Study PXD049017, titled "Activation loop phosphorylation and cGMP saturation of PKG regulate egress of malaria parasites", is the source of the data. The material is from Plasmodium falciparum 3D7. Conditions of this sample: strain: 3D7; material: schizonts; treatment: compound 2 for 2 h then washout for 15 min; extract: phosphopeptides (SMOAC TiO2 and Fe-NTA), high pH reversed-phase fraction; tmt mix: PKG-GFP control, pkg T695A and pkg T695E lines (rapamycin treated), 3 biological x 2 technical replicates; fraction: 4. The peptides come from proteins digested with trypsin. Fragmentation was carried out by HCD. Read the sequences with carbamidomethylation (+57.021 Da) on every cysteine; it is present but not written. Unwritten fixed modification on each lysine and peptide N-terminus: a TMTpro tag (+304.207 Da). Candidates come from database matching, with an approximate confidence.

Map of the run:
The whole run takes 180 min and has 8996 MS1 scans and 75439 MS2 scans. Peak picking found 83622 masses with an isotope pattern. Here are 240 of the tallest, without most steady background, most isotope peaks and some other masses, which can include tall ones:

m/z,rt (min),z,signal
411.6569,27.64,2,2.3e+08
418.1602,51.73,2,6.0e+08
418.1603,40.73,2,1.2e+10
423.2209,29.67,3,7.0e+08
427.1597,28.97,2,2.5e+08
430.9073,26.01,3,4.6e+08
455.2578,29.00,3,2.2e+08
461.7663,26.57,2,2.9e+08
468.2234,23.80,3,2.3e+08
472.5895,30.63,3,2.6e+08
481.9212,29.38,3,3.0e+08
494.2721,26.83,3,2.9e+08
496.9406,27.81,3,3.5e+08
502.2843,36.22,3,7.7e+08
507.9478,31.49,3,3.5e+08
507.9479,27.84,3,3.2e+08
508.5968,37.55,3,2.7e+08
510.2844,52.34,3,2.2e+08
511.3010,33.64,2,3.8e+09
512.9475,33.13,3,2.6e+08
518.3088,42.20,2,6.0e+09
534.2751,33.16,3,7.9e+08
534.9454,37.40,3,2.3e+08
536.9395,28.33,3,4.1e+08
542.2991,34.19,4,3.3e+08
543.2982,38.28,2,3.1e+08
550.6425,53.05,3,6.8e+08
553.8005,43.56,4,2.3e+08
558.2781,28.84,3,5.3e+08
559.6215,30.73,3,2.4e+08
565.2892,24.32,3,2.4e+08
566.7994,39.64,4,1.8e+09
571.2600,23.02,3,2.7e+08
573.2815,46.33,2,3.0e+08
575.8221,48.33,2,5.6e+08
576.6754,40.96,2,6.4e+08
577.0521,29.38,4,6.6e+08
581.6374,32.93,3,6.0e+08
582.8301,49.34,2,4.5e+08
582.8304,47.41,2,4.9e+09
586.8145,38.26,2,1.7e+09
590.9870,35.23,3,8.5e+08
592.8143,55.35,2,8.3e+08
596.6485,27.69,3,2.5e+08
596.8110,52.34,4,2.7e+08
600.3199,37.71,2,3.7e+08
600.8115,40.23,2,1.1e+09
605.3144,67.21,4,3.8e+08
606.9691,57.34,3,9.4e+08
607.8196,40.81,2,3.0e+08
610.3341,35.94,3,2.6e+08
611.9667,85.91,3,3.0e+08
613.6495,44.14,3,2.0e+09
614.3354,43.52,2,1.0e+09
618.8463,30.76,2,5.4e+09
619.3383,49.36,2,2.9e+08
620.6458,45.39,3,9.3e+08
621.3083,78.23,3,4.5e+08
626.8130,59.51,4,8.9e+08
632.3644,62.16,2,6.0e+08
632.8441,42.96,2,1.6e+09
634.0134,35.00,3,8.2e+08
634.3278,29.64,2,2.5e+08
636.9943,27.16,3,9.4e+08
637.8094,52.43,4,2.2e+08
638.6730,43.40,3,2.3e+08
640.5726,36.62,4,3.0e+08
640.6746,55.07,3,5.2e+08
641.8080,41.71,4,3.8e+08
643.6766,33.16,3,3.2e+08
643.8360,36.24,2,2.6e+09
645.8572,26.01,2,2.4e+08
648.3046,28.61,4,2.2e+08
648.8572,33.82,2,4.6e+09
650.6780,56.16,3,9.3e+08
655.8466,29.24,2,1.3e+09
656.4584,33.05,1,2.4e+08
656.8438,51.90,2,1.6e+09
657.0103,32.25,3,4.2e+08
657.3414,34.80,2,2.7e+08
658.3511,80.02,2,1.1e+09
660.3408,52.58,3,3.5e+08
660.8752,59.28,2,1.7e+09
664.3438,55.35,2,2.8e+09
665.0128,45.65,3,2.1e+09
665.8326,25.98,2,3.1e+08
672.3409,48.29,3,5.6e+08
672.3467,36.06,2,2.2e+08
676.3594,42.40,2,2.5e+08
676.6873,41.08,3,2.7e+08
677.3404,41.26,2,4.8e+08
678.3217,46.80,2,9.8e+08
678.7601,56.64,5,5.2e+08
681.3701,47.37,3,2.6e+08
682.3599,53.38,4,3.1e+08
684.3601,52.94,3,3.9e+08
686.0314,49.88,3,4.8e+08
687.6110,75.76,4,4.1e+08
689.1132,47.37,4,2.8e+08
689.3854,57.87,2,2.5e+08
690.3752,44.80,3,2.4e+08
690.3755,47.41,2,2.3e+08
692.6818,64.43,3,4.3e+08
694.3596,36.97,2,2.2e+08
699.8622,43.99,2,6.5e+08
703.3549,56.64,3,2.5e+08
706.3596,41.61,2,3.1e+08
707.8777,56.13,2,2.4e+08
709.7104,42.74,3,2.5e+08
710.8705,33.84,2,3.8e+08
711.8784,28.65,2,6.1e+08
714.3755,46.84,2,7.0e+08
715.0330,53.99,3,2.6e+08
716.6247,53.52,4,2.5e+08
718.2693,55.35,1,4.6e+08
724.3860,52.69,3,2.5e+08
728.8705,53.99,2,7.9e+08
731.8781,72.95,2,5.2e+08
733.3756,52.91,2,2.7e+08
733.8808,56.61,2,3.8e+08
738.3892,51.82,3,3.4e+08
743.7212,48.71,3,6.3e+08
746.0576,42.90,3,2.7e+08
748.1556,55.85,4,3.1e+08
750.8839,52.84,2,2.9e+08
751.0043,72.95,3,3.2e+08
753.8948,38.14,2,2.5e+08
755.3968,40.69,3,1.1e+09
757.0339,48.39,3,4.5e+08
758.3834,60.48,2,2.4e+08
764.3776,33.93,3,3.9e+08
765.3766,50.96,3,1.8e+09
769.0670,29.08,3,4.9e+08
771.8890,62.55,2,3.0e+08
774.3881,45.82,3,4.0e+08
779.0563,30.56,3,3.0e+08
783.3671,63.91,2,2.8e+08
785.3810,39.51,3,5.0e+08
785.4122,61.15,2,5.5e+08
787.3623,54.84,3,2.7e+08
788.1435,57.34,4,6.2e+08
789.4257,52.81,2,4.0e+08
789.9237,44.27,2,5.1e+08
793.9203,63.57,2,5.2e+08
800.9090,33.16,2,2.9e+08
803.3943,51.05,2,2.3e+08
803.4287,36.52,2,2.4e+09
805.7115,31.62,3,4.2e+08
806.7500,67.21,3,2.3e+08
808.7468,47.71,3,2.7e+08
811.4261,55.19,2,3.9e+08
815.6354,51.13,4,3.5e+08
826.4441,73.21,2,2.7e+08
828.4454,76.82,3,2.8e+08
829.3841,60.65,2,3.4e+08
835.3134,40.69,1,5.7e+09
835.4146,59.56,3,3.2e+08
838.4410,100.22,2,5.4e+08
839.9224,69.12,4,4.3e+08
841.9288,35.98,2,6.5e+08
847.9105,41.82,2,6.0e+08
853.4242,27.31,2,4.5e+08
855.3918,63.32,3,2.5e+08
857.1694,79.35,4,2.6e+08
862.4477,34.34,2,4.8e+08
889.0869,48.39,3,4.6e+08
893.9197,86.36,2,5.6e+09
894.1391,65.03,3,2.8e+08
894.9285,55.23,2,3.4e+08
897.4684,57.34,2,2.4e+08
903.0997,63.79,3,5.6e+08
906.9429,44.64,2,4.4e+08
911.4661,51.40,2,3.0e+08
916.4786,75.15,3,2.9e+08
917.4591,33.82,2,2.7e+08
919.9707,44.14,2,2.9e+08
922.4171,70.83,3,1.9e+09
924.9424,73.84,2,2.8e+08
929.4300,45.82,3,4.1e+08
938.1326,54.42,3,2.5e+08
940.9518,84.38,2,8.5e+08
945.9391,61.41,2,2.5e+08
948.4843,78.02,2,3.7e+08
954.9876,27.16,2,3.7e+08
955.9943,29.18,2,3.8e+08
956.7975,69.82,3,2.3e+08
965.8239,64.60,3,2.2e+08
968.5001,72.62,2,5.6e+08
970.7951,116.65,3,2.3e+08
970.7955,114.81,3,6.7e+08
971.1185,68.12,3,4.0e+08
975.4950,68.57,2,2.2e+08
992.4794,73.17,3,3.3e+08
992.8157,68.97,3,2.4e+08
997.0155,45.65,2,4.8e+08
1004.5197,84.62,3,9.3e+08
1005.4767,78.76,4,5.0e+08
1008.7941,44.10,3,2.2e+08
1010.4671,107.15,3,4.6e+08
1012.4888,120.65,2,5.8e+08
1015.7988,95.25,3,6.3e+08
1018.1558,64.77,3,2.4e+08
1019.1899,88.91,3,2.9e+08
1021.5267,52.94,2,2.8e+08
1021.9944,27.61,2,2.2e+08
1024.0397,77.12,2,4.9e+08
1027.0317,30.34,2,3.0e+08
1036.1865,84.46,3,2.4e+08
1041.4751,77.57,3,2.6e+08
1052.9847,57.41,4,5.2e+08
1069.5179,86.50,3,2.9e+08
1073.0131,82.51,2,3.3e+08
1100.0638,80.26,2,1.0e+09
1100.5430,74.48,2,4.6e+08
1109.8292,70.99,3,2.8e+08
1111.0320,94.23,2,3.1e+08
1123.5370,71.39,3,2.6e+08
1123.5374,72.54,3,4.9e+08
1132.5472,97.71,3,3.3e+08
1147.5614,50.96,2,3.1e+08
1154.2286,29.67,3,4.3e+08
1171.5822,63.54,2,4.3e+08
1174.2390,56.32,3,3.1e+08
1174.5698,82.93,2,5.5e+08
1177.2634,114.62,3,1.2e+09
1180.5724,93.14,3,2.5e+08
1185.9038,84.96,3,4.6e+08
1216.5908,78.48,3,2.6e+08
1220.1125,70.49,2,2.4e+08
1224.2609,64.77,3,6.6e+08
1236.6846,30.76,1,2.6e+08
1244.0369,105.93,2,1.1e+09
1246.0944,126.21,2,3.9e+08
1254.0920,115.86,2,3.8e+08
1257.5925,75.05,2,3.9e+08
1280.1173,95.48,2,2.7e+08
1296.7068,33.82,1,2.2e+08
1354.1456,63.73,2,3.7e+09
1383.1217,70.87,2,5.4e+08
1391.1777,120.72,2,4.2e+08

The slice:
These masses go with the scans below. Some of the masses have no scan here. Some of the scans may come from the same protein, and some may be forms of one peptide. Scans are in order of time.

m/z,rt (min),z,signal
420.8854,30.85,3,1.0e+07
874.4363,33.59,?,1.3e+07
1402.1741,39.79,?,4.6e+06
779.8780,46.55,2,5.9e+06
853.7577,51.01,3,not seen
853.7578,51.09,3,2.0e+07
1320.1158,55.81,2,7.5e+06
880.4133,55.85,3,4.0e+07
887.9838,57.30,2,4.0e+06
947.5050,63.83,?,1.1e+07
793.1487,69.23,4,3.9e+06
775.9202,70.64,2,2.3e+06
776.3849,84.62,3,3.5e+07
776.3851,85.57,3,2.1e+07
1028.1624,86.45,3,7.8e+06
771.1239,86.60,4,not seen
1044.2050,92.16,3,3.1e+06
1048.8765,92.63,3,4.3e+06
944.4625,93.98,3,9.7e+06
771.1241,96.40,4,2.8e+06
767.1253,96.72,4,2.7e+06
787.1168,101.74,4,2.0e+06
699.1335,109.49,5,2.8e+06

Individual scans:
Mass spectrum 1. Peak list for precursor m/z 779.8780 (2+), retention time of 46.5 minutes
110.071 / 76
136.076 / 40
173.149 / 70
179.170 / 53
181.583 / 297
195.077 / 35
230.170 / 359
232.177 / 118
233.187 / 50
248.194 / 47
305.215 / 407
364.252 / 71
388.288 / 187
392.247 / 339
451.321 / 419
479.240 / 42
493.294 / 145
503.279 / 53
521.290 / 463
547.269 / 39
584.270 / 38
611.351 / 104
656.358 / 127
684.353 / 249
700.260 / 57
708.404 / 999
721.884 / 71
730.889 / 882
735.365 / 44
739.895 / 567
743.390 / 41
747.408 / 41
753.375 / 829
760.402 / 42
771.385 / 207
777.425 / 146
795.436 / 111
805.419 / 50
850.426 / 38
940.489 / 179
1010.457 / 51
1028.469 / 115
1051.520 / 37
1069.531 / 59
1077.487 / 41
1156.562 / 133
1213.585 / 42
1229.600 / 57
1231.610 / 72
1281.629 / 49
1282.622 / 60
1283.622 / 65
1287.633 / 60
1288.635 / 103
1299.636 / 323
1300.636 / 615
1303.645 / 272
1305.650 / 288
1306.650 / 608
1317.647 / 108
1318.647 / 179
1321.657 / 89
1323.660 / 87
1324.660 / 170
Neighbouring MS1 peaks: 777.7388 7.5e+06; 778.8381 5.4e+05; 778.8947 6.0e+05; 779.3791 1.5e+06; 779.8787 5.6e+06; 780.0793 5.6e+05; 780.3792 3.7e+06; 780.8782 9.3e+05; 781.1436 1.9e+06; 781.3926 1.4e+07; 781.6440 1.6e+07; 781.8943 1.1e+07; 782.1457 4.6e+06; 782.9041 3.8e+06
Fragment matches: 136.076 is immonium Y, 305.215 is intact tag, 364.252 is a1, 392.247 is b1, 451.321 is y1, 493.294 is a2, 503.279 is b2-H2O, 521.290 is b2, 611.351 is y2, 656.358 is a3, 684.353 is b3, 708.404 is y3, 730.889 is precursor-H3PO4 2+, 753.375 is b4-H3PO4, 777.425 is y4-H3PO4, 850.426 is b5-H3PO4, 940.489 is y5-H3PO4, 1010.457 is b6-H3PO4, 1069.531 is y6-H3PO4
Proposed sequence: SEYS(ph)PCK, confident
From: Regulator of nonsense transcripts 1, putative (PF3D7_1005500, A0A143ZY29)

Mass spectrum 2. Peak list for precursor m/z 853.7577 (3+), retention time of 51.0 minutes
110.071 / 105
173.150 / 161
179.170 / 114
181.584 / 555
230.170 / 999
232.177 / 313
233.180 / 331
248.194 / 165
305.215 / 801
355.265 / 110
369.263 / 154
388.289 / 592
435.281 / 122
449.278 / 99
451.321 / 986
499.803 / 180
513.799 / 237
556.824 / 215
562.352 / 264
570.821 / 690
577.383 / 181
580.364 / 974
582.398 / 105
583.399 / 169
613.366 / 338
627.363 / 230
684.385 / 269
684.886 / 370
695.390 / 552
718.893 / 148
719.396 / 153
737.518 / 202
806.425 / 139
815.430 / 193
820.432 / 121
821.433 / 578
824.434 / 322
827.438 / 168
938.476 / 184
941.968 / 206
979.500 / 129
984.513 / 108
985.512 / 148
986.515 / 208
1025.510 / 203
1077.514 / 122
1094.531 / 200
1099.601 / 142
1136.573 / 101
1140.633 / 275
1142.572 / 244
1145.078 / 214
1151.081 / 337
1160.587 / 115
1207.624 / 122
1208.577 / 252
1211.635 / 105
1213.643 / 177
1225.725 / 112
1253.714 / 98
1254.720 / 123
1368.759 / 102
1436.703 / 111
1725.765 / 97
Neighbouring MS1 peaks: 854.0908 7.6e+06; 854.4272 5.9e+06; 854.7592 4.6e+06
Fragment matches: 305.215 is intact tag, 369.263 is b1 2+, 449.278 is b2 2+, 451.321 is y1, 513.799 is b3 2+, 562.352 is y2-H2O, 570.821 is b4 2+, 580.364 is y2, 627.363 is b5 2+, 684.385 is b6 2+, 684.886 is b6 2+ iso1, 695.390 is y3, 718.893 is b7-H3PO4 2+, 719.396 is b7-H3PO4 2+ iso1, 737.518 is b1, 806.425 is y4-H2O, 824.434 is y4, 938.476 is y5, 1025.510 is y6, 1094.531 is y7-H3PO4, 1140.633 is b4, 1208.577 is y8-H3PO4, 1225.725 is a5, 1253.714 is b5, 1254.720 is b5 iso1
Proposed sequence: KCENINS(ph)SNEDEK, confident
From: Regulator of nonsense transcripts 1, putative (PF3D7_1005500, A0A143ZY29)

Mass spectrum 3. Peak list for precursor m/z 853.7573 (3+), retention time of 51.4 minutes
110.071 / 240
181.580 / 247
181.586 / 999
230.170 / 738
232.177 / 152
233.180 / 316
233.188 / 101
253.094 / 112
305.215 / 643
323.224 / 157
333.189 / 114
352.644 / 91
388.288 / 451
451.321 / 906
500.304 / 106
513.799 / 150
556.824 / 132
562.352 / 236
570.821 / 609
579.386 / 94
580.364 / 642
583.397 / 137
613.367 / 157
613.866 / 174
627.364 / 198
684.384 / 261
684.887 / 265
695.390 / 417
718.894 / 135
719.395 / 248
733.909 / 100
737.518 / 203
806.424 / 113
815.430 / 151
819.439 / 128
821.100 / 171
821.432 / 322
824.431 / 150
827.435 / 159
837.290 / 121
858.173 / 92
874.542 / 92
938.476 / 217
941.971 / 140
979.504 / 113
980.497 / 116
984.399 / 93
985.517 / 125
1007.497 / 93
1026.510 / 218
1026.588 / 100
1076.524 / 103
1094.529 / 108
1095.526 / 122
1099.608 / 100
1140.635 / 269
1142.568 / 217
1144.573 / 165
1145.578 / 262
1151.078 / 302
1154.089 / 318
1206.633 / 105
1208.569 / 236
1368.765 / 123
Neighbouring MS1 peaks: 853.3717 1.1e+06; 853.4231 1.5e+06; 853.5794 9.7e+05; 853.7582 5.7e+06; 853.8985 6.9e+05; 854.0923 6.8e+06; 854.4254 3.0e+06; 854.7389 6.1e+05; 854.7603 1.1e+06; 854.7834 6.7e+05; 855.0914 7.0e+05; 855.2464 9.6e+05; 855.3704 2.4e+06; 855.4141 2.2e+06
The same precursor as scan 2 and at about the same time. The peaks in common include scan 2's b4 2+, b5 2+, b6 2+, y1, y2, y3, y4 and y5.
Fragment matches: 305.215 is intact tag, 451.321 is y1, 513.799 is b3 2+, 562.352 is y2-H2O, 570.821 is b4 2+, 580.364 is y2, 627.364 is b5 2+, 684.384 is b6 2+, 684.887 is b6 2+ iso1, 695.390 is y3, 718.894 is b7-H3PO4 2+, 737.518 is b1, 806.424 is y4-H2O, 819.439 is b9-H3PO4 2+, 821.100 is precursor-H3PO4 3+, 821.432 is precursor-H3PO4 3+ iso1, 824.431 is y4, 938.476 is y5, 1007.497 is y6-H2O, 1026.588 is b3, 1094.529 is y7-H3PO4, 1095.526 is y7-H3PO4 iso1, 1140.635 is b4, 1208.569 is y8-H3PO4
Proposed sequence: KCENINS(ph)SNEDEK, tentative; alternatively KCENINSS(ph)NEDEK, doubtful
Positional isomers that this scan does not fully resolve.
From: Regulator of nonsense transcripts 1, putative (PF3D7_1005500, A0A143ZY29)

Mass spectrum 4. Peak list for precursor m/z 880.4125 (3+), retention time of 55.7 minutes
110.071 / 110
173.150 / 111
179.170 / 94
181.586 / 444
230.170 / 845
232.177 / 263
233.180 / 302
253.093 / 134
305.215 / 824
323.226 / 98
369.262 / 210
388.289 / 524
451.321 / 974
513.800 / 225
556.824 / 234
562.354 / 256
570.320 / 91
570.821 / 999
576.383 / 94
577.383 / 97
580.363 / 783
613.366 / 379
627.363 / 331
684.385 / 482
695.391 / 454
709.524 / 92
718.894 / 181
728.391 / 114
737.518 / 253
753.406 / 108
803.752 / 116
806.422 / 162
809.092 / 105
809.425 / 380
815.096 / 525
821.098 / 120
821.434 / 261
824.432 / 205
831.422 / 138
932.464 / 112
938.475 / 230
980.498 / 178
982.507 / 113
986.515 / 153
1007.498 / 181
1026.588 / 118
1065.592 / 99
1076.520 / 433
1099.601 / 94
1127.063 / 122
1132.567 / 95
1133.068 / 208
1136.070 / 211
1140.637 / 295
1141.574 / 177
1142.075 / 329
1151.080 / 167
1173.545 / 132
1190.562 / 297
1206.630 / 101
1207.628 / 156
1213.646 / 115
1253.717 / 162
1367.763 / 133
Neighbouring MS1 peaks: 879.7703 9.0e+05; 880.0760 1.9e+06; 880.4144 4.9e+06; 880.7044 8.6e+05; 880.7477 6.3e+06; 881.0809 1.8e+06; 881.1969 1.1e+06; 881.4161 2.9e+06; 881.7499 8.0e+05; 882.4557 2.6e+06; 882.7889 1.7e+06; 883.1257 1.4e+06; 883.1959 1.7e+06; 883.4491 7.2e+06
Relative to scan 2, this peptide measures about 79.96 Da heavier. The peaks in common include that scan's b5, b5 2+, b6 2+, y1, y2, y3, y4 and y5.
Fragment matches: 305.215 is intact tag, 369.262 is b1 2+, 451.321 is y1, 513.800 is b3 2+, 562.354 is y2-H2O, 570.821 is b4 2+, 580.363 is y2, 627.363 is b5 2+, 684.385 is b6 2+, 695.391 is y3, 709.524 is a1, 718.894 is b7-H3PO4 2+, 737.518 is b1, 806.422 is y4-H2O, 824.432 is y4, 938.475 is y5, 1007.498 is y6-H3PO4, 1026.588 is b3, 1140.637 is b4, 1253.717 is b5, 1367.763 is b6
Proposed sequence: KCENINS(ph)S(ph)NEDEK, confident
From: Regulator of nonsense transcripts 1, putative (PF3D7_1005500, A0A143ZY29)

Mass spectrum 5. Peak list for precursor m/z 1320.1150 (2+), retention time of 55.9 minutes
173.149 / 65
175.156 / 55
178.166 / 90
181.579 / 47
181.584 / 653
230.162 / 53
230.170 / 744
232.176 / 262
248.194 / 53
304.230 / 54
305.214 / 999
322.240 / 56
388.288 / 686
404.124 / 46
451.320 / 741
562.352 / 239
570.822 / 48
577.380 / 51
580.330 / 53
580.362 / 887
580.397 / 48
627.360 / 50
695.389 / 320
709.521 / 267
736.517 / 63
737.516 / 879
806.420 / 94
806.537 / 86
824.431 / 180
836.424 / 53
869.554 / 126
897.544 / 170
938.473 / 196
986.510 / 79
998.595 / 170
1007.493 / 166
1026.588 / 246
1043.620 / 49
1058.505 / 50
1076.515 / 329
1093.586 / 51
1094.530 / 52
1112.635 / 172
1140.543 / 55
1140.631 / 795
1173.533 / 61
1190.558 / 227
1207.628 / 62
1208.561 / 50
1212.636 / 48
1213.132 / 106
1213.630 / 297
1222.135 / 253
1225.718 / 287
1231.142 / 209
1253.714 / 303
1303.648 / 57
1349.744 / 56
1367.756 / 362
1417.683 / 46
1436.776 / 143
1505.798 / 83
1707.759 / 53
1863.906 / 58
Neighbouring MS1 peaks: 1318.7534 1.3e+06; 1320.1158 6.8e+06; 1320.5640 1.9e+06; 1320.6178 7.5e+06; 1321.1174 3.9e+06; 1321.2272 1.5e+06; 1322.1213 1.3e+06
The same neutral mass as scan 4, in a different charge state and at about the same time. Recurring here: that scan's b4, b5, b6, y1, y2, y3, y4 and y5.
Fragment matches: 305.214 is intact tag, 404.124 is int(CEN), 451.320 is y1, 562.352 is y2-H2O, 580.362 is y2, 695.389 is y3, 709.521 is a1, 737.516 is b1, 806.420 is y4-H2O, 824.431 is y4, 869.554 is a2, 897.544 is b2, 938.473 is y5, 998.595 is a3, 1007.493 is y6-H3PO4, 1026.588 is b3, 1112.635 is a4, 1140.631 is b4, 1225.718 is a5, 1253.714 is b5, 1349.744 is b6-H2O, 1367.756 is b6, 1436.776 is b7-H3PO4
Proposed sequence: KCENINS(ph)S(ph)NEDEK, confident
From: Regulator of nonsense transcripts 1, putative (PF3D7_1005500, A0A143ZY29)

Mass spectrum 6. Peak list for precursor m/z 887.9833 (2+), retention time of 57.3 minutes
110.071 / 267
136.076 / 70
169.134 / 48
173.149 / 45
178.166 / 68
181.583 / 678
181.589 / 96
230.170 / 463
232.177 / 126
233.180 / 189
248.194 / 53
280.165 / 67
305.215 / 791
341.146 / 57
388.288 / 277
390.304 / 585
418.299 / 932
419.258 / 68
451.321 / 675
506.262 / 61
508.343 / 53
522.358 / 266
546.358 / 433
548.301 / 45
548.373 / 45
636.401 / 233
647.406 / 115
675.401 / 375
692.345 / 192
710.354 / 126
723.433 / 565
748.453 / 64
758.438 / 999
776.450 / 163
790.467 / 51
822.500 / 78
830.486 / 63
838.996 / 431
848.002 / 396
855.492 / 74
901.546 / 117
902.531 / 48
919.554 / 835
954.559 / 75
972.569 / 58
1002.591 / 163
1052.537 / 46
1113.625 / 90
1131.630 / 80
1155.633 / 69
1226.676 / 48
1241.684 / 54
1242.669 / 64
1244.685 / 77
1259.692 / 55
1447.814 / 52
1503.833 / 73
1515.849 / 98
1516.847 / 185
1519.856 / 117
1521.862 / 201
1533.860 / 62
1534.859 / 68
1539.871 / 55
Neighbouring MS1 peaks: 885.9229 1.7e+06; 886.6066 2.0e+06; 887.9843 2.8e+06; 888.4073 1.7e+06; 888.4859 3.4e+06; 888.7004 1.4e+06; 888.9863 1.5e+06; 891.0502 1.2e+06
Fragment matches: 305.215 is intact tag, 390.304 is a1, 418.299 is b1, 451.321 is y1, 522.358 is y2, 546.358 is b2, 636.401 is y3, 647.406 is a3, 675.401 is b3, 723.433 is y4, 758.438 is b4-H3PO4, 822.500 is y5, 838.996 is precursor-H3PO4 2+, 855.492 is b5-H3PO4, 901.546 is y6-H2O, 902.531 is y6-NH3, 919.554 is y6, 954.559 is b6-H3PO4, 1002.591 is y7-H3PO4, 1052.537 is b6, 1131.630 is y8-H3PO4, 1155.633 is b8-H3PO4, 1226.676 is b9-H3PO4, 1259.692 is y9-H3PO4
Proposed sequence: IQET(ph)PVSNAK, confident
From: Signal peptide peptidase (PF3D7_1457000, Q8IKQ9)

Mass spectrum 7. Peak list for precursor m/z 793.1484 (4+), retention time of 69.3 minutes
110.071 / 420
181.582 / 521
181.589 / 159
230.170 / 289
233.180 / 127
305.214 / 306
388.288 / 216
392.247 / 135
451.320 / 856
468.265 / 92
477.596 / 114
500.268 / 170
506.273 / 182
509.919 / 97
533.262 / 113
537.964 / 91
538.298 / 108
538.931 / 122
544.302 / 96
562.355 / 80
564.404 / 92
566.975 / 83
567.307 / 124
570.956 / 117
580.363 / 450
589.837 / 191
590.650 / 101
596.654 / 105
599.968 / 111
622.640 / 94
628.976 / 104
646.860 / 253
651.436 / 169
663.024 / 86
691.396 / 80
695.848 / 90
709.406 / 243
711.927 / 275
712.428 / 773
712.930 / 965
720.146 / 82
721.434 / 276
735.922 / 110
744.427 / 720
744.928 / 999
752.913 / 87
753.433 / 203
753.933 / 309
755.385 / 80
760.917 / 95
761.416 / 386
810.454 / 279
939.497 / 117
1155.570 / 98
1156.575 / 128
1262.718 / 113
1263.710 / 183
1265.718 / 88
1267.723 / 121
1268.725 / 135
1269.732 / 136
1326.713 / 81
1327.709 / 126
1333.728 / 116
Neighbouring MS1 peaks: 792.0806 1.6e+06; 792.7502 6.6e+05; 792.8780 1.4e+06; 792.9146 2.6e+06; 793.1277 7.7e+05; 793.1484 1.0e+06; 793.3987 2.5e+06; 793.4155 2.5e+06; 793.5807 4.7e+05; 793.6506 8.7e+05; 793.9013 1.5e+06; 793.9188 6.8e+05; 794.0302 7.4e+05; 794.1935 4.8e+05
Fragment matches: 110.071 is immonium H, 305.214 is intact tag, 451.320 is y1, 509.919 is b8 3+, 538.931 is b9 3+, 562.355 is y2-H2O, 580.363 is y2, 589.837 is b6-H3PO4 2+, 646.860 is b7-H3PO4 2+, 691.396 is y3-H2O, 695.848 is b7 2+, 709.406 is y3, 810.454 is y4, 939.497 is y5, 1155.570 is y7, 1156.575 is y7 iso1
Proposed sequence: KAS(ph)EGDNHSLSSLSEETEEK, confident
From: Interspersed repeat antigen (PF3D7_0501400, Q8I486)

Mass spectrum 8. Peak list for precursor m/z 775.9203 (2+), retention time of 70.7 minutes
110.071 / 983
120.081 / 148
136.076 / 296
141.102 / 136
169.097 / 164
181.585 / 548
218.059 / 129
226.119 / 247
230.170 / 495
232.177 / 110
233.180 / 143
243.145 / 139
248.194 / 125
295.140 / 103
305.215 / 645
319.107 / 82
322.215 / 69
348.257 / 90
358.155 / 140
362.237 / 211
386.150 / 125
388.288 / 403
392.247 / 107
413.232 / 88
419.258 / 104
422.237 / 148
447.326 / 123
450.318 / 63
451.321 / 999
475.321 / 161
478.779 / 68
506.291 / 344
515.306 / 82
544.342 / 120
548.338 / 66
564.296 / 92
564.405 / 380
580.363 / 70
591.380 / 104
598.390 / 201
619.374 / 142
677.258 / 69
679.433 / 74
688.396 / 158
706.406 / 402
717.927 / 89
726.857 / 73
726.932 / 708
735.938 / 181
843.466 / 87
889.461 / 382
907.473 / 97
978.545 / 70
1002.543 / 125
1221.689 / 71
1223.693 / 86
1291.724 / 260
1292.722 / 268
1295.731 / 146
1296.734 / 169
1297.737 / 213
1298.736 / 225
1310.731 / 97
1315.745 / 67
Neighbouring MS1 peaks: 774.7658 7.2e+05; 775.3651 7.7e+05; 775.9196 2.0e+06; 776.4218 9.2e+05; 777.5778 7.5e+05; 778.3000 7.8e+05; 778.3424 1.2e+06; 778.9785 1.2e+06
Fragment matches: 305.215 is intact tag, 362.237 is b1, 447.326 is a2, 451.321 is y1, 475.321 is b2, 544.342 is b3-H3PO4, 564.405 is y2, 679.433 is y3, 726.932 is precursor-H3PO4 2+, 889.461 is b6-H3PO4, 978.545 is y6-H3PO4, 1002.543 is b7-H3PO4
Proposed sequence: GIS(ph)TEDIK, fairly confident; alternatively GIST(ph)EDIK, doubtful
Positional isomers that this scan does not fully resolve.
From: Ribosome biogenesis regulatory protein (PF3D7_1124800, Q8IIB5)

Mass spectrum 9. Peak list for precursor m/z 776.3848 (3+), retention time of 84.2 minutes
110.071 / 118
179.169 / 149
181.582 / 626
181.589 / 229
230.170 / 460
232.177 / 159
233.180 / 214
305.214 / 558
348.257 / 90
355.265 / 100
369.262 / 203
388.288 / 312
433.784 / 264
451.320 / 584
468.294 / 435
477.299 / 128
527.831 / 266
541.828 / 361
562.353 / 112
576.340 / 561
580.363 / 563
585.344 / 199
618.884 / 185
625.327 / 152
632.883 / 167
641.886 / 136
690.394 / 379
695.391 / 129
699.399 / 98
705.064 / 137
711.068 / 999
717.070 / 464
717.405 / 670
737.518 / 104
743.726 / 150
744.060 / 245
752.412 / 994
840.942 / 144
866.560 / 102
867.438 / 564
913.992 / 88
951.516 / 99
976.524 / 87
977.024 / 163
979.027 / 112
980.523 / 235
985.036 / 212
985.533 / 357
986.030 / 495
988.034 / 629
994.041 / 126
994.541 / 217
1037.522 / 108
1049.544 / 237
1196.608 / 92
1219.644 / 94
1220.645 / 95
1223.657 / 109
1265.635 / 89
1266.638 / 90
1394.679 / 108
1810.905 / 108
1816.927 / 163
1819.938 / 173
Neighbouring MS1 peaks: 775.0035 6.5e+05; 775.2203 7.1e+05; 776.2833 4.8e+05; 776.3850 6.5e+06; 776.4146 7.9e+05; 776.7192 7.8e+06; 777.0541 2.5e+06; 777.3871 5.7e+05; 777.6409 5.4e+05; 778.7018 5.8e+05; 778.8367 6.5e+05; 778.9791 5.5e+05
Fragment matches: 305.214 is intact tag, 369.262 is b1 2+, 433.784 is b2 2+, 451.320 is y1, 562.353 is y2-H2O, 580.363 is y2, 737.518 is b1, 743.726 is precursor-H3PO4 3+, 744.060 is precursor-H3PO4 3+ iso1, 866.560 is b2
Proposed sequence: KET(ph)Y(ph)NDDIEK, fairly confident
From: DNA-directed RNA polymerase (PF3D7_1125300, Q8IIB0)

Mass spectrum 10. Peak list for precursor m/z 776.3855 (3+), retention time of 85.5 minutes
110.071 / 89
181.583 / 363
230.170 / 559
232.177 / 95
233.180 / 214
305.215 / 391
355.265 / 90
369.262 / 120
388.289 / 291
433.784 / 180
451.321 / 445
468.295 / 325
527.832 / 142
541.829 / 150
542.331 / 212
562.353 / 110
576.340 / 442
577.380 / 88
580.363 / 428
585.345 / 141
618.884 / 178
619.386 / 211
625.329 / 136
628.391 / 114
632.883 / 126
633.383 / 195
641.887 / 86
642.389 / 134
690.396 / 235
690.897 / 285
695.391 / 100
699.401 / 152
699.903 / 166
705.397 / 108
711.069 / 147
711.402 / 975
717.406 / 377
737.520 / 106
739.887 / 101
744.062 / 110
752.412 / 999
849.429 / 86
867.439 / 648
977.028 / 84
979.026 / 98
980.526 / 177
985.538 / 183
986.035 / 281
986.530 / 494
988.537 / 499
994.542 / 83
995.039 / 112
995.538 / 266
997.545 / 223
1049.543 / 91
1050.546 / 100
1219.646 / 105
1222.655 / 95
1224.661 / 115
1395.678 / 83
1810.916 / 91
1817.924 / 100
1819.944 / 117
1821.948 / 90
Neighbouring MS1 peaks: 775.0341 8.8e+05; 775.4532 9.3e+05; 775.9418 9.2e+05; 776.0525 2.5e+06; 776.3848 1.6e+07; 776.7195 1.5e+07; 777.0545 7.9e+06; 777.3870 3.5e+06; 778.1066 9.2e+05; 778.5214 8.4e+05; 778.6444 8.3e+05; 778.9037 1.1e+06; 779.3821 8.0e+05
The same precursor as scan 9. Shared peaks include that scan's b1, b1 2+, b2 2+, y1 and y2.
Fragment matches: 305.215 is intact tag, 369.262 is b1 2+, 433.784 is b2 2+, 451.321 is y1, 562.353 is y2-H2O, 580.363 is y2, 737.520 is b1
Proposed sequence: KET(ph)Y(ph)NDDIEK, fairly confident
From: DNA-directed RNA polymerase (PF3D7_1125300, Q8IIB0)

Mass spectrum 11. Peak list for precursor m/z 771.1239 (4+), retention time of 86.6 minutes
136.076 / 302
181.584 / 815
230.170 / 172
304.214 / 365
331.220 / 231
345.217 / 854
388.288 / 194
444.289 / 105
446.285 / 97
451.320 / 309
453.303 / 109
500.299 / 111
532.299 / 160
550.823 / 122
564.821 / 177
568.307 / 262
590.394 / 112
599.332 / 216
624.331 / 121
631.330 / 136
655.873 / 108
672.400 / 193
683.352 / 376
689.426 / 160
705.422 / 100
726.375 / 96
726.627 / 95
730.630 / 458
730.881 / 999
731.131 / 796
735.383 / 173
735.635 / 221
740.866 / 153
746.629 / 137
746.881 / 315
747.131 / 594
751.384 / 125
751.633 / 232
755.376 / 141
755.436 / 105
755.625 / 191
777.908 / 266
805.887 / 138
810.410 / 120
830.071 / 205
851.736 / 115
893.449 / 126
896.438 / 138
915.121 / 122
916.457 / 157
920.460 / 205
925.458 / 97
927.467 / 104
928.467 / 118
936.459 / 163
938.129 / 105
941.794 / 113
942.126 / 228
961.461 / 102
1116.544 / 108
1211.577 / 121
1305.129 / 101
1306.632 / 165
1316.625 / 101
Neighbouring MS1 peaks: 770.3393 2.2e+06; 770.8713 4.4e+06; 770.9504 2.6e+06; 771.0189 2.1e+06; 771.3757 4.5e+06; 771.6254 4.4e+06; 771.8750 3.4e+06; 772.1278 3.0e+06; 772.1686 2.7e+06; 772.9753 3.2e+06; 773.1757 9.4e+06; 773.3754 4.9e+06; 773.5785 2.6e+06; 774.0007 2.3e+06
Fragment matches: 136.076 is immonium Y, 304.214 is y2 2+, 345.217 is b3 2+, 451.320 is y1, 532.299 is b6 2+, 568.307 is y6 2+, 590.394 is y2-NH3, 631.330 is b8-H3PO4 2+, 672.400 is b3-NH3, 683.352 is y8 2+, 689.426 is b3, 705.422 is y3-NH3, 740.866 is y9 2+, 746.629 is precursor-H3PO4 4+, 746.881 is precursor-H3PO4 4+ iso1, 747.131 is precursor-H3PO4 4+ iso2, 896.438 is y12-H3PO4 2+
Proposed sequence: RLDM(ox)LNES(ph)LEDTESYYDRK, confident
From: Regulator of nonsense transcripts 1, putative (PF3D7_1005500, A0A143ZY29)

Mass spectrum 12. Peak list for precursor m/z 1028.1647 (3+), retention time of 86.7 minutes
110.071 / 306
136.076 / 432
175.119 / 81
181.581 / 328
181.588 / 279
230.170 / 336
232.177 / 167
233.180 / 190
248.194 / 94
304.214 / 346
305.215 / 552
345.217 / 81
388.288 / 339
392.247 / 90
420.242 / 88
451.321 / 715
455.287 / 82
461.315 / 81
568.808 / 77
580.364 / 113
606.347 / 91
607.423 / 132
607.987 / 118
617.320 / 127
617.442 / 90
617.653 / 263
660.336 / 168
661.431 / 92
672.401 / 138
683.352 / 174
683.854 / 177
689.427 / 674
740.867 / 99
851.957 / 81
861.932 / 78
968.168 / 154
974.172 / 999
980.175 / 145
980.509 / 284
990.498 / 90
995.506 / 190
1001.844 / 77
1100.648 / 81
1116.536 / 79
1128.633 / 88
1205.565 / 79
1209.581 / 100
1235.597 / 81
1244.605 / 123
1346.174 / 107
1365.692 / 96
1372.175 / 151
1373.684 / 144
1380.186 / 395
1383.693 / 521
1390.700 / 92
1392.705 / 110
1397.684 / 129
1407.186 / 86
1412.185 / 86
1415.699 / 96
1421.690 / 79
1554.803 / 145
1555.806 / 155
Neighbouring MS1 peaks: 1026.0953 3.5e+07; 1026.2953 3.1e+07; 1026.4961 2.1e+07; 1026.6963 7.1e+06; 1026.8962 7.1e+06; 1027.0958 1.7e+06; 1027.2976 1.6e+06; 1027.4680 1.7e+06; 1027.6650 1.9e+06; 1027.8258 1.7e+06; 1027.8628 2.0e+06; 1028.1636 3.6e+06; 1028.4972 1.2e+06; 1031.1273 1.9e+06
Fragment matches: 136.076 is immonium Y, 304.214 is y2 2+, 305.215 is intact tag, 345.217 is b3 2+, 451.321 is y1, 461.315 is b1, 607.423 is y2, 661.431 is a3, 672.401 is b3-NH3, 683.352 is y8 2+, 683.854 is y8 2+ iso1, 689.427 is b3, 740.867 is y9 2+, 861.932 is y11 2+, 1128.633 is b7-CH4SO, 1205.565 is y17-H3PO4 2+, 1365.692 is y8
Proposed sequence: RLDM(ox)LNES(ph)LEDTESYYDRK with an M+1 precursor, leaning
From: Regulator of nonsense transcripts 1, putative (PF3D7_1005500, A0A143ZY29), if the peptide is right

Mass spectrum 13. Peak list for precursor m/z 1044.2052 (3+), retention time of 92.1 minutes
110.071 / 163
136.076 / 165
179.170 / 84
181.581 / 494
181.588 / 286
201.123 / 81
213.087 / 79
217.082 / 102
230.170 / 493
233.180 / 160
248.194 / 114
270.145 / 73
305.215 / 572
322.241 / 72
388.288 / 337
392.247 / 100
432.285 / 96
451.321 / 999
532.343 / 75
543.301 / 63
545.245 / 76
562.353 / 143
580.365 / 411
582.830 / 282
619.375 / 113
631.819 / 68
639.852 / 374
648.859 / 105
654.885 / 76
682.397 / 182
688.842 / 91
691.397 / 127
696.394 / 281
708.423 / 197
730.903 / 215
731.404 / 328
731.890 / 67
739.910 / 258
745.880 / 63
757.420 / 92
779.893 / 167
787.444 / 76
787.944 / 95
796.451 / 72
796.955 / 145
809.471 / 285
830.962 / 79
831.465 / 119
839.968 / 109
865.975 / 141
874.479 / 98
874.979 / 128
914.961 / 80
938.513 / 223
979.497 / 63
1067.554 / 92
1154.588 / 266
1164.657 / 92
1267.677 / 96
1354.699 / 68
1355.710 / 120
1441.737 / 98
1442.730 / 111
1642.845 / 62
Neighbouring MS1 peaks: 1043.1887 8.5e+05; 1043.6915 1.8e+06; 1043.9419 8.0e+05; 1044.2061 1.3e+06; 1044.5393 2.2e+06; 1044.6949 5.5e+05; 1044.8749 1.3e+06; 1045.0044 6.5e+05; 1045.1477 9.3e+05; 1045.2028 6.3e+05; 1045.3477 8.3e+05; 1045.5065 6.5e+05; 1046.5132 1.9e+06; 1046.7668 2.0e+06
Fragment matches: 201.123 is int(IS), 217.082 is int(SE), 305.215 is intact tag, 432.285 is b3-H3PO4 2+, 451.321 is y1, 562.353 is y2-H2O, 580.365 is y2, 582.830 is b6-H3PO4 2+, 631.819 is b6 2+, 639.852 is b7-H3PO4 2+, 688.842 is b7 2+, 691.397 is y3-NH3, 696.394 is b8-H3PO4 2+, 708.423 is y3, 739.910 is b9-H3PO4 2+, 779.893 is b9-H2O 2+, 796.451 is b10-H3PO4 2+, 809.471 is y4, 839.968 is b11-H3PO4 2+, 938.513 is y5, 1067.554 is y6, 1154.588 is y7, 1164.657 is b6-H3PO4, 1267.677 is y8, 1354.699 is y9, 1441.737 is y10, 1442.730 is y10 iso1
Proposed sequence: KGS(ph)EGDNISLSSLSEETQEK, confident
From: Interspersed repeat antigen (PF3D7_0501400, Q8I486)

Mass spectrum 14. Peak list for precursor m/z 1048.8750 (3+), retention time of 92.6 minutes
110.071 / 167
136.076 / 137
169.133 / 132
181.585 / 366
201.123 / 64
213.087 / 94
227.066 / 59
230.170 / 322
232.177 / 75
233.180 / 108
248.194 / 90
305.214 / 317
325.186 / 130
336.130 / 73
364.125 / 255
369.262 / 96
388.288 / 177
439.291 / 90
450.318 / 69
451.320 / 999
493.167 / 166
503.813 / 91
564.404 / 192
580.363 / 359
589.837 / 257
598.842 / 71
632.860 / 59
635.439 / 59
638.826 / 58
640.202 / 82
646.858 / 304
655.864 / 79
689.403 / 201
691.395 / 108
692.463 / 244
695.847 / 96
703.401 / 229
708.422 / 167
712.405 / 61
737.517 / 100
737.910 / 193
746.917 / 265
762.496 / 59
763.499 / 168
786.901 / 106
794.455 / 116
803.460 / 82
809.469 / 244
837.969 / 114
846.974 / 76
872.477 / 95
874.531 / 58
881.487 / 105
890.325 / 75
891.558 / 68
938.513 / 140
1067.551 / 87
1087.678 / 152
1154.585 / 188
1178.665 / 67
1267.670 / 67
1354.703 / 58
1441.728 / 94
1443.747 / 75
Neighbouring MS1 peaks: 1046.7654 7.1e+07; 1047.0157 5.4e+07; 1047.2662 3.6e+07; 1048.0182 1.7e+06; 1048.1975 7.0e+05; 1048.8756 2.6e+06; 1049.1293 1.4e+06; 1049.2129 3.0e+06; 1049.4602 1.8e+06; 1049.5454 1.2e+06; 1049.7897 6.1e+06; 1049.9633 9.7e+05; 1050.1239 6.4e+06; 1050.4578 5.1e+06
Fragment matches: 201.123 is int(IS), 305.214 is intact tag, 369.262 is b1 2+, 439.291 is b3-H3PO4 2+, 451.320 is y1, 503.813 is b4-H3PO4 2+, 580.363 is y2, 589.837 is b6-H3PO4 2+, 638.826 is b6 2+, 646.858 is b7-H3PO4 2+, 691.395 is y3-NH3, 695.847 is b7 2+, 703.401 is b8-H3PO4 2+, 708.422 is y3, 737.517 is b1, 746.917 is b9-H3PO4 2+, 786.901 is b9-H2O 2+, 803.460 is b10-H3PO4 2+, 809.469 is y4, 846.974 is b11-H3PO4 2+, 938.513 is y5, 1067.551 is y6, 1154.585 is y7, 1178.665 is b6-H3PO4, 1267.670 is y8, 1354.703 is y9, 1441.728 is y10
Proposed sequence: KAS(ph)EGDNISLSSLSEETQEK, confident
From: Interspersed repeat antigen (PF3D7_0501400, Q8I486)

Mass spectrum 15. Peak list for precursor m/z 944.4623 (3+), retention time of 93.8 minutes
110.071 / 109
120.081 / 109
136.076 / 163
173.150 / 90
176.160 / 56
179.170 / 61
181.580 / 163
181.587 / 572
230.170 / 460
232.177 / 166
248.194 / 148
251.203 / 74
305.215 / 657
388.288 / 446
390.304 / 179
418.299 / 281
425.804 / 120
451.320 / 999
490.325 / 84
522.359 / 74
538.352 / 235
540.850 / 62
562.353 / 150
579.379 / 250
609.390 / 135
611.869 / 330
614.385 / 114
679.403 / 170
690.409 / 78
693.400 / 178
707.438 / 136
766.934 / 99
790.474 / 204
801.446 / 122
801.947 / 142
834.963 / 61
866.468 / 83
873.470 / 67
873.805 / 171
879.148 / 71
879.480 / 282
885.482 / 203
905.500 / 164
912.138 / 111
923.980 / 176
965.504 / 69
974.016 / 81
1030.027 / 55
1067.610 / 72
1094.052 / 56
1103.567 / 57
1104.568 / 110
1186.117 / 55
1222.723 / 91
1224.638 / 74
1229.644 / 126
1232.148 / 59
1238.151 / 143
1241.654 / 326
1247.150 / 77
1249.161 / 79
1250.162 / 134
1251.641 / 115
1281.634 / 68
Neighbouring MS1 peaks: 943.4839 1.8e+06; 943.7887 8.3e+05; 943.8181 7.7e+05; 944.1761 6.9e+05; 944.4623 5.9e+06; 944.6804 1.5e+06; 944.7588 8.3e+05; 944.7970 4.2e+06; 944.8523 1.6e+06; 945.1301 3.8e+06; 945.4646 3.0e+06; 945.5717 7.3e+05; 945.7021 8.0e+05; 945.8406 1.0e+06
Fragment matches: 120.081 is immonium F, 136.076 is immonium Y, 305.215 is intact tag, 390.304 is a1, 418.299 is b1, 425.804 is b2 2+, 451.320 is y1, 490.325 is b3 2+, 562.353 is y2-NH3, 579.379 is y2, 611.869 is b5 2+, 690.409 is y3-NH3, 693.400 is b6 2+, 707.438 is y3, 766.934 is b7 2+, 790.474 is y4-H3PO4, 801.446 is b8-H3PO4 2+, 801.947 is b8-H3PO4 2+ iso1, 905.500 is y5-H3PO4, 1222.723 is b5
Proposed sequence: IKEENYFS(ph)EDT(ph)QQK, confident
From: Regulator of nonsense transcripts 1, putative (PF3D7_1005500, A0A143ZY29)

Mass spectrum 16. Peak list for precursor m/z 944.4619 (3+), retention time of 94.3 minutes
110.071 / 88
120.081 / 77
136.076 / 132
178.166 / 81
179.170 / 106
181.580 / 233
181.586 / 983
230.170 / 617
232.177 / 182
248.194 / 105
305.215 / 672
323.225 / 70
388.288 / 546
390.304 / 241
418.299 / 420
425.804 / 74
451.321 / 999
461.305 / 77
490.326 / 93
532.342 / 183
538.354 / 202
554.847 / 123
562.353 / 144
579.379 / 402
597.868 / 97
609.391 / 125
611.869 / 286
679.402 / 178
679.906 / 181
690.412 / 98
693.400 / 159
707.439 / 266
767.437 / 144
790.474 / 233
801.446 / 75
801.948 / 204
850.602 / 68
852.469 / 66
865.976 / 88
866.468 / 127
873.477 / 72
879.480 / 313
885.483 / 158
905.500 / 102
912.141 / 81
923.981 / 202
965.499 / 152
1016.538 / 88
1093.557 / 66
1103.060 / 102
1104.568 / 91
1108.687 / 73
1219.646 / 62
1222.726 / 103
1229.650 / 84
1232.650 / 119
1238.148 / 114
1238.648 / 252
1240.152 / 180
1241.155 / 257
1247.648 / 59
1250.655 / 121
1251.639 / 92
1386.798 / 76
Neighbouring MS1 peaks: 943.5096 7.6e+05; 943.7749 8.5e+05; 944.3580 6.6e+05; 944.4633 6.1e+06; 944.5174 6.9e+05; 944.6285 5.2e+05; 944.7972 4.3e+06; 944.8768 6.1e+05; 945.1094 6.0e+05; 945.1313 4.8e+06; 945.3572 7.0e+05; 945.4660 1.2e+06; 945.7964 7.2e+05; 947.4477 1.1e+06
The same precursor as scan 15. The peaks in common include scan 15's b2 2+, b3 2+, b5, b5 2+, b6 2+, y1, y2 and y3.
Fragment matches: 120.081 is immonium F, 136.076 is immonium Y, 305.215 is intact tag, 390.304 is a1, 418.299 is b1, 425.804 is b2 2+, 451.321 is y1, 490.326 is b3 2+, 554.847 is b4 2+, 562.353 is y2-NH3, 579.379 is y2, 611.869 is b5 2+, 690.412 is y3-NH3, 693.400 is b6 2+, 707.439 is y3, 790.474 is y4-H3PO4, 801.446 is b8-H3PO4 2+, 850.602 is b2, 905.500 is y5-H3PO4, 1108.687 is b4, 1222.726 is b5
Proposed sequence: IKEENYFS(ph)EDT(ph)QQK, confident
From: Regulator of nonsense transcripts 1, putative (PF3D7_1005500, A0A143ZY29)

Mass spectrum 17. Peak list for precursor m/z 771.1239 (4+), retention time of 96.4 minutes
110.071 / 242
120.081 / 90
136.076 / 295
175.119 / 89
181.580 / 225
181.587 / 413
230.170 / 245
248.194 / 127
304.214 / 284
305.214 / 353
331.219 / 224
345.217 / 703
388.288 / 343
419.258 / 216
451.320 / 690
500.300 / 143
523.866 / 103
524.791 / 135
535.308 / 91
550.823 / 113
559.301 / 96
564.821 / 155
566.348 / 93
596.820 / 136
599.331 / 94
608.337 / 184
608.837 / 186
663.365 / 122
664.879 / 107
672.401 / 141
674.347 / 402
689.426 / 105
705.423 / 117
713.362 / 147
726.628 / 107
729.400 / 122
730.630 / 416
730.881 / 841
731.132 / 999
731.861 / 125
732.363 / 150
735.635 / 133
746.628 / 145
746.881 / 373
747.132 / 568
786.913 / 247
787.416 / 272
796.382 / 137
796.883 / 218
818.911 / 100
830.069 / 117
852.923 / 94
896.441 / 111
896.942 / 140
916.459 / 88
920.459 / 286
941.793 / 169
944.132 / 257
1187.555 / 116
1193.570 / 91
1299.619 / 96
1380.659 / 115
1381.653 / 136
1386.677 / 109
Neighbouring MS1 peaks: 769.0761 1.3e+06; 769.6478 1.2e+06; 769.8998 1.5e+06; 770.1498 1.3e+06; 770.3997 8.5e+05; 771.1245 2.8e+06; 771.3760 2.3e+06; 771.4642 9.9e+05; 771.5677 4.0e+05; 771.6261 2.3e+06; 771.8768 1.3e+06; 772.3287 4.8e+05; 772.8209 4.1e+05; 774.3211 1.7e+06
Same precursor as scan 11, but 10 min later. A modification may sit on another residue here, which would move the fragments between the two sites. The peaks in common include that scan's b3, b3 2+, y1 and y2 2+.
Fragment matches: 136.076 is immonium Y, 304.214 is y2 2+, 305.214 is intact tag, 345.217 is b3 2+, 451.320 is y1, 524.791 is y5 2+, 559.301 is y6-H3PO4 2+, 596.820 is b7 2+, 672.401 is b3-NH3, 674.347 is y8-H3PO4 2+, 689.426 is b3, 705.423 is y3-NH3, 731.861 is y9-H3PO4 2+, 732.363 is y9-H3PO4 2+ iso1, 746.628 is precursor-H3PO4 4+, 746.881 is precursor-H3PO4 4+ iso1, 747.132 is precursor-H3PO4 4+ iso2, 796.382 is y10-H3PO4 2+, 796.883 is y10-H3PO4 2+ iso1, 818.911 is b11 2+, 852.923 is y11-H3PO4 2+, 896.441 is y12-H3PO4 2+, 896.942 is y12-H3PO4 2+ iso1
Proposed sequence: RLDM(ox)LNESLEDTES(ph)YYDRK, fairly confident
From: Regulator of nonsense transcripts 1, putative (PF3D7_1005500, A0A143ZY29)

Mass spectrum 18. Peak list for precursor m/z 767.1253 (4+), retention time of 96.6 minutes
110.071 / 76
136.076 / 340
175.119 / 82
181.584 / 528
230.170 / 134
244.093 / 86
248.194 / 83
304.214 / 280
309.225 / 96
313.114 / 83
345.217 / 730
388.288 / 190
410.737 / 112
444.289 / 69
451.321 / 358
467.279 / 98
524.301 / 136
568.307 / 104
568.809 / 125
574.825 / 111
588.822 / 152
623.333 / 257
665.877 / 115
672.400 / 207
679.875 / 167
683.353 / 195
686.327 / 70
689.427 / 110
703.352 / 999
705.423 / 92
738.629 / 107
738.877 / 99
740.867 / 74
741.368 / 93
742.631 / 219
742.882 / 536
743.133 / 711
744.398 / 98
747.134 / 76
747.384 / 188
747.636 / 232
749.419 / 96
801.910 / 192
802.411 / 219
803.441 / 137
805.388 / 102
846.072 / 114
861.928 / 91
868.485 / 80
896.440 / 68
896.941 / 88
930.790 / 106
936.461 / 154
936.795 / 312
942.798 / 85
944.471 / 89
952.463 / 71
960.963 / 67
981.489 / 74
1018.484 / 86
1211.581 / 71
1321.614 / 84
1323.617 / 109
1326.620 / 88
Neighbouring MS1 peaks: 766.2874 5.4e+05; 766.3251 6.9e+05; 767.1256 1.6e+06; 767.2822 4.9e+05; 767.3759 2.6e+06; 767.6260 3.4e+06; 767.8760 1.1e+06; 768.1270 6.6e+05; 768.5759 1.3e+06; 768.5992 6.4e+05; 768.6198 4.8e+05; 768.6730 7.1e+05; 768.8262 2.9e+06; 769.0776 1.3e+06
Against scan 11, the neutral mass is about 15.99 Da lighter. Shared peaks include that scan's b3, b3 2+, y1, y2 2+, y6 2+, y8 2+ and y9 2+. Moved by the same mass, divided by the ion's charge: that scan's b6 2+ to 524.301.
Fragment matches: 136.076 is immonium Y, 244.093 is int(NE), 304.214 is y2 2+, 345.217 is b3 2+, 410.737 is b4 2+, 451.321 is y1, 467.279 is b5 2+, 524.301 is b6 2+, 568.307 is y6 2+, 568.809 is y6 2+ iso1, 588.822 is b7 2+, 623.333 is b8-H3PO4 2+, 672.400 is b3-NH3, 679.875 is b9-H3PO4 2+, 683.353 is y8 2+, 689.427 is b3, 705.423 is y3-NH3, 740.867 is y9 2+, 741.368 is y9 2+ iso1, 742.631 is precursor-H3PO4 4+, 742.882 is precursor-H3PO4 4+ iso1, 743.133 is precursor-H3PO4 4+ iso2, 744.398 is b10-H3PO4 2+, 801.910 is b11-H3PO4 2+, 802.411 is b11-H3PO4 2+ iso1, 803.441 is b4-NH3, 805.388 is y10 2+, 861.928 is y11 2+, 868.485 is y4-NH3, 896.440 is y12-H3PO4 2+, 896.941 is y12-H3PO4 2+ iso1, 960.963 is y13-H3PO4 2+, 1326.620 is b8-NH3
Proposed sequence: RLDMLNES(ph)LEDTESYYDRK, confident
From: Regulator of nonsense transcripts 1, putative (PF3D7_1005500, A0A143ZY29)

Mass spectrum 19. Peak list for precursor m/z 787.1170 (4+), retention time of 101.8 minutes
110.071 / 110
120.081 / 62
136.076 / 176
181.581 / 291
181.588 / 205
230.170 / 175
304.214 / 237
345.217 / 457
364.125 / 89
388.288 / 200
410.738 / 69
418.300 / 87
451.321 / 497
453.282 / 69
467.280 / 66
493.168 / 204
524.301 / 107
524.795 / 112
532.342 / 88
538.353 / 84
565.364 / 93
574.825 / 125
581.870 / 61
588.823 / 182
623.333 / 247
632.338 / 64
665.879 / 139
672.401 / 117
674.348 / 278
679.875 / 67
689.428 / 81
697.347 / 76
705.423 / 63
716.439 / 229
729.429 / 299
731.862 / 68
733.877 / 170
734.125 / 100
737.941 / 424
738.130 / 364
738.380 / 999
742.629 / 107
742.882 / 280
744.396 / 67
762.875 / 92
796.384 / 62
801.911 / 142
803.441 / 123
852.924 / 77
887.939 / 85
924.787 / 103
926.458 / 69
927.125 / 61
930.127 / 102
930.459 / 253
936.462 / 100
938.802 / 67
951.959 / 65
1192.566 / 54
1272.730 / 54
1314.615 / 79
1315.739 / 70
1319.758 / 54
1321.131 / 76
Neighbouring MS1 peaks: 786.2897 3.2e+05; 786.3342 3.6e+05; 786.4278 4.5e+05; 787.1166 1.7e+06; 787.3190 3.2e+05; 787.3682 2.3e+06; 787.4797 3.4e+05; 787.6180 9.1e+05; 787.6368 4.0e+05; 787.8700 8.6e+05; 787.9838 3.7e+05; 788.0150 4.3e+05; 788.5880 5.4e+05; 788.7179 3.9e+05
Relative to scan 18, the neutral mass is about 79.97 Da heavier. Shared peaks include that scan's b3, b3 2+, b4 2+, b5 2+, b6 2+, b7 2+, y1 and y2 2+.
Fragment matches: 136.076 is immonium Y, 304.214 is y2 2+, 345.217 is b3 2+, 410.738 is b4 2+, 451.321 is y1, 467.280 is b5 2+, 524.301 is b6 2+, 524.795 is y5 2+, 588.823 is b7 2+, 623.333 is b8-H3PO4 2+, 672.401 is b3-NH3, 674.348 is y8-H3PO4 2+, 679.875 is b9-H3PO4 2+, 689.428 is b3, 705.423 is y3-NH3, 731.862 is y9-H3PO4 2+, 744.396 is b10-H3PO4 2+, 796.384 is y10-H3PO4 2+, 801.911 is b11-H3PO4 2+, 803.441 is b4-NH3, 852.924 is y11-H3PO4 2+
Proposed sequence: RLDMLNES(ph)LEDTES(ph)YYDRK, leaning; alternatively RLDMLNES(ph)LEDT(ph)ESYYDRK, doubtful
Positional isomers that this scan does not fully resolve.
From: Regulator of nonsense transcripts 1, putative (PF3D7_1005500, A0A143ZY29)

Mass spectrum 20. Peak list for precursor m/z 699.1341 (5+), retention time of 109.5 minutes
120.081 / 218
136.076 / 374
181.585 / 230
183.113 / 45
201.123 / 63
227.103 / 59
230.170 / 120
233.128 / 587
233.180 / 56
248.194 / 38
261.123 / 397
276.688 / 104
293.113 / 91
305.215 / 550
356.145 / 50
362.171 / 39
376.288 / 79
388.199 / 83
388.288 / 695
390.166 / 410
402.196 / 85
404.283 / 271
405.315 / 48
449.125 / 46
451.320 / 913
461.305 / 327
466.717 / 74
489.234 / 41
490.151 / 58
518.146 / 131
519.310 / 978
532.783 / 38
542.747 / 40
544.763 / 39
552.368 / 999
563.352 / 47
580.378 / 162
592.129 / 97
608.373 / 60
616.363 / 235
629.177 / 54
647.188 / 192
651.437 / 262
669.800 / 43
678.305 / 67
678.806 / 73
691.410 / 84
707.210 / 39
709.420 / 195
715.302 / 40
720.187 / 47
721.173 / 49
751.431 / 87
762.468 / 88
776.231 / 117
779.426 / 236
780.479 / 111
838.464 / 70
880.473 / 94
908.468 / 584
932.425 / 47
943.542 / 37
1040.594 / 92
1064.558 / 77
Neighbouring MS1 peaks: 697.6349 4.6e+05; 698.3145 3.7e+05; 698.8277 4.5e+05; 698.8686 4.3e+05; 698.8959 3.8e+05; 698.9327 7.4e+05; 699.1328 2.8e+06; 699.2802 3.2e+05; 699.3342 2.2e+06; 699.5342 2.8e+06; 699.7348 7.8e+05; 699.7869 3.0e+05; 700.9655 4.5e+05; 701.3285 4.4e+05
Fragment matches: -
Proposed sequence: no confident match

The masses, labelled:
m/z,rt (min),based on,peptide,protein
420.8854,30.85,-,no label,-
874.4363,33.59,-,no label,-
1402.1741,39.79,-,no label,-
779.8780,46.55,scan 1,SEYS(ph)PCK,"Regulator of nonsense transcripts 1, putative (A0A143ZY29)"
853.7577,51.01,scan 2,KCENINS(ph)SNEDEK,"Regulator of nonsense transcripts 1, putative (A0A143ZY29)"
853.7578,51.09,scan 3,KCENINS(ph)SNEDEK (site uncertain),"Regulator of nonsense transcripts 1, putative (A0A143ZY29)"
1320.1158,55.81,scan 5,KCENINS(ph)S(ph)NEDEK,"Regulator of nonsense transcripts 1, putative (A0A143ZY29)"
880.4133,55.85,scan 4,KCENINS(ph)S(ph)NEDEK,"Regulator of nonsense transcripts 1, putative (A0A143ZY29)"
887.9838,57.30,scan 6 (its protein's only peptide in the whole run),IQET(ph)PVSNAK,Signal peptide peptidase (Q8IKQ9) (rests on one peptide)
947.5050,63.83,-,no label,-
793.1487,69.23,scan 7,KAS(ph)EGDNHSLSSLSEETEEK,Interspersed repeat antigen (Q8I486)
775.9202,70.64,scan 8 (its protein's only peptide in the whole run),GIS(ph)TEDIK (site uncertain),Ribosome biogenesis regulatory protein (Q8IIB5) (rests on one peptide)
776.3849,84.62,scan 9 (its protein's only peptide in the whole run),KET(ph)Y(ph)NDDIEK,DNA-directed RNA polymerase (Q8IIB0) (rests on one peptide)
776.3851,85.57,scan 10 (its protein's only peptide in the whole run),KET(ph)Y(ph)NDDIEK,DNA-directed RNA polymerase (Q8IIB0) (rests on one peptide)
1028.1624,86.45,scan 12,RLDM(ox)LNES(ph)LEDTESYYDRK with an M+1 precursor (uncertain),"Regulator of nonsense transcripts 1, putative (A0A143ZY29), if the peptide is right"
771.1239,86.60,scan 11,RLDM(ox)LNES(ph)LEDTESYYDRK,"Regulator of nonsense transcripts 1, putative (A0A143ZY29)"
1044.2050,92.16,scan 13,KGS(ph)EGDNISLSSLSEETQEK,Interspersed repeat antigen (Q8I486)
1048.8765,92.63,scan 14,KAS(ph)EGDNISLSSLSEETQEK,Interspersed repeat antigen (Q8I486)
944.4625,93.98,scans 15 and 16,IKEENYFS(ph)EDT(ph)QQK,"Regulator of nonsense transcripts 1, putative (A0A143ZY29)"
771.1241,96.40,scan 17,RLDM(ox)LNESLEDTES(ph)YYDRK,"Regulator of nonsense transcripts 1, putative (A0A143ZY29)"
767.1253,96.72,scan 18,RLDMLNES(ph)LEDTESYYDRK,"Regulator of nonsense transcripts 1, putative (A0A143ZY29)"
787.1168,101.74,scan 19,RLDMLNES(ph)LEDTES(ph)YYDRK (site uncertain),"Regulator of nonsense transcripts 1, putative (A0A143ZY29)"
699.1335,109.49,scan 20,no label,-

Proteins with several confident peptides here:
- Scans 1, 2, 3, 4, 5, 11, 15, 16, 17, 18 and 19: 4 peptides of Regulator of nonsense transcripts 1, putative (PF3D7_1005500, A0A143ZY29). These scans cover residues 32-45, 76-82, 88-106 and 417-429 of its 1579 residues. Scan 12 may belong here too.
- Scans 7, 13 and 14: 3 peptides of Interspersed repeat antigen (PF3D7_0501400, Q8I486). These scans cover residues 412-431, 675-694 and 1182-1201 of its 1720 residues.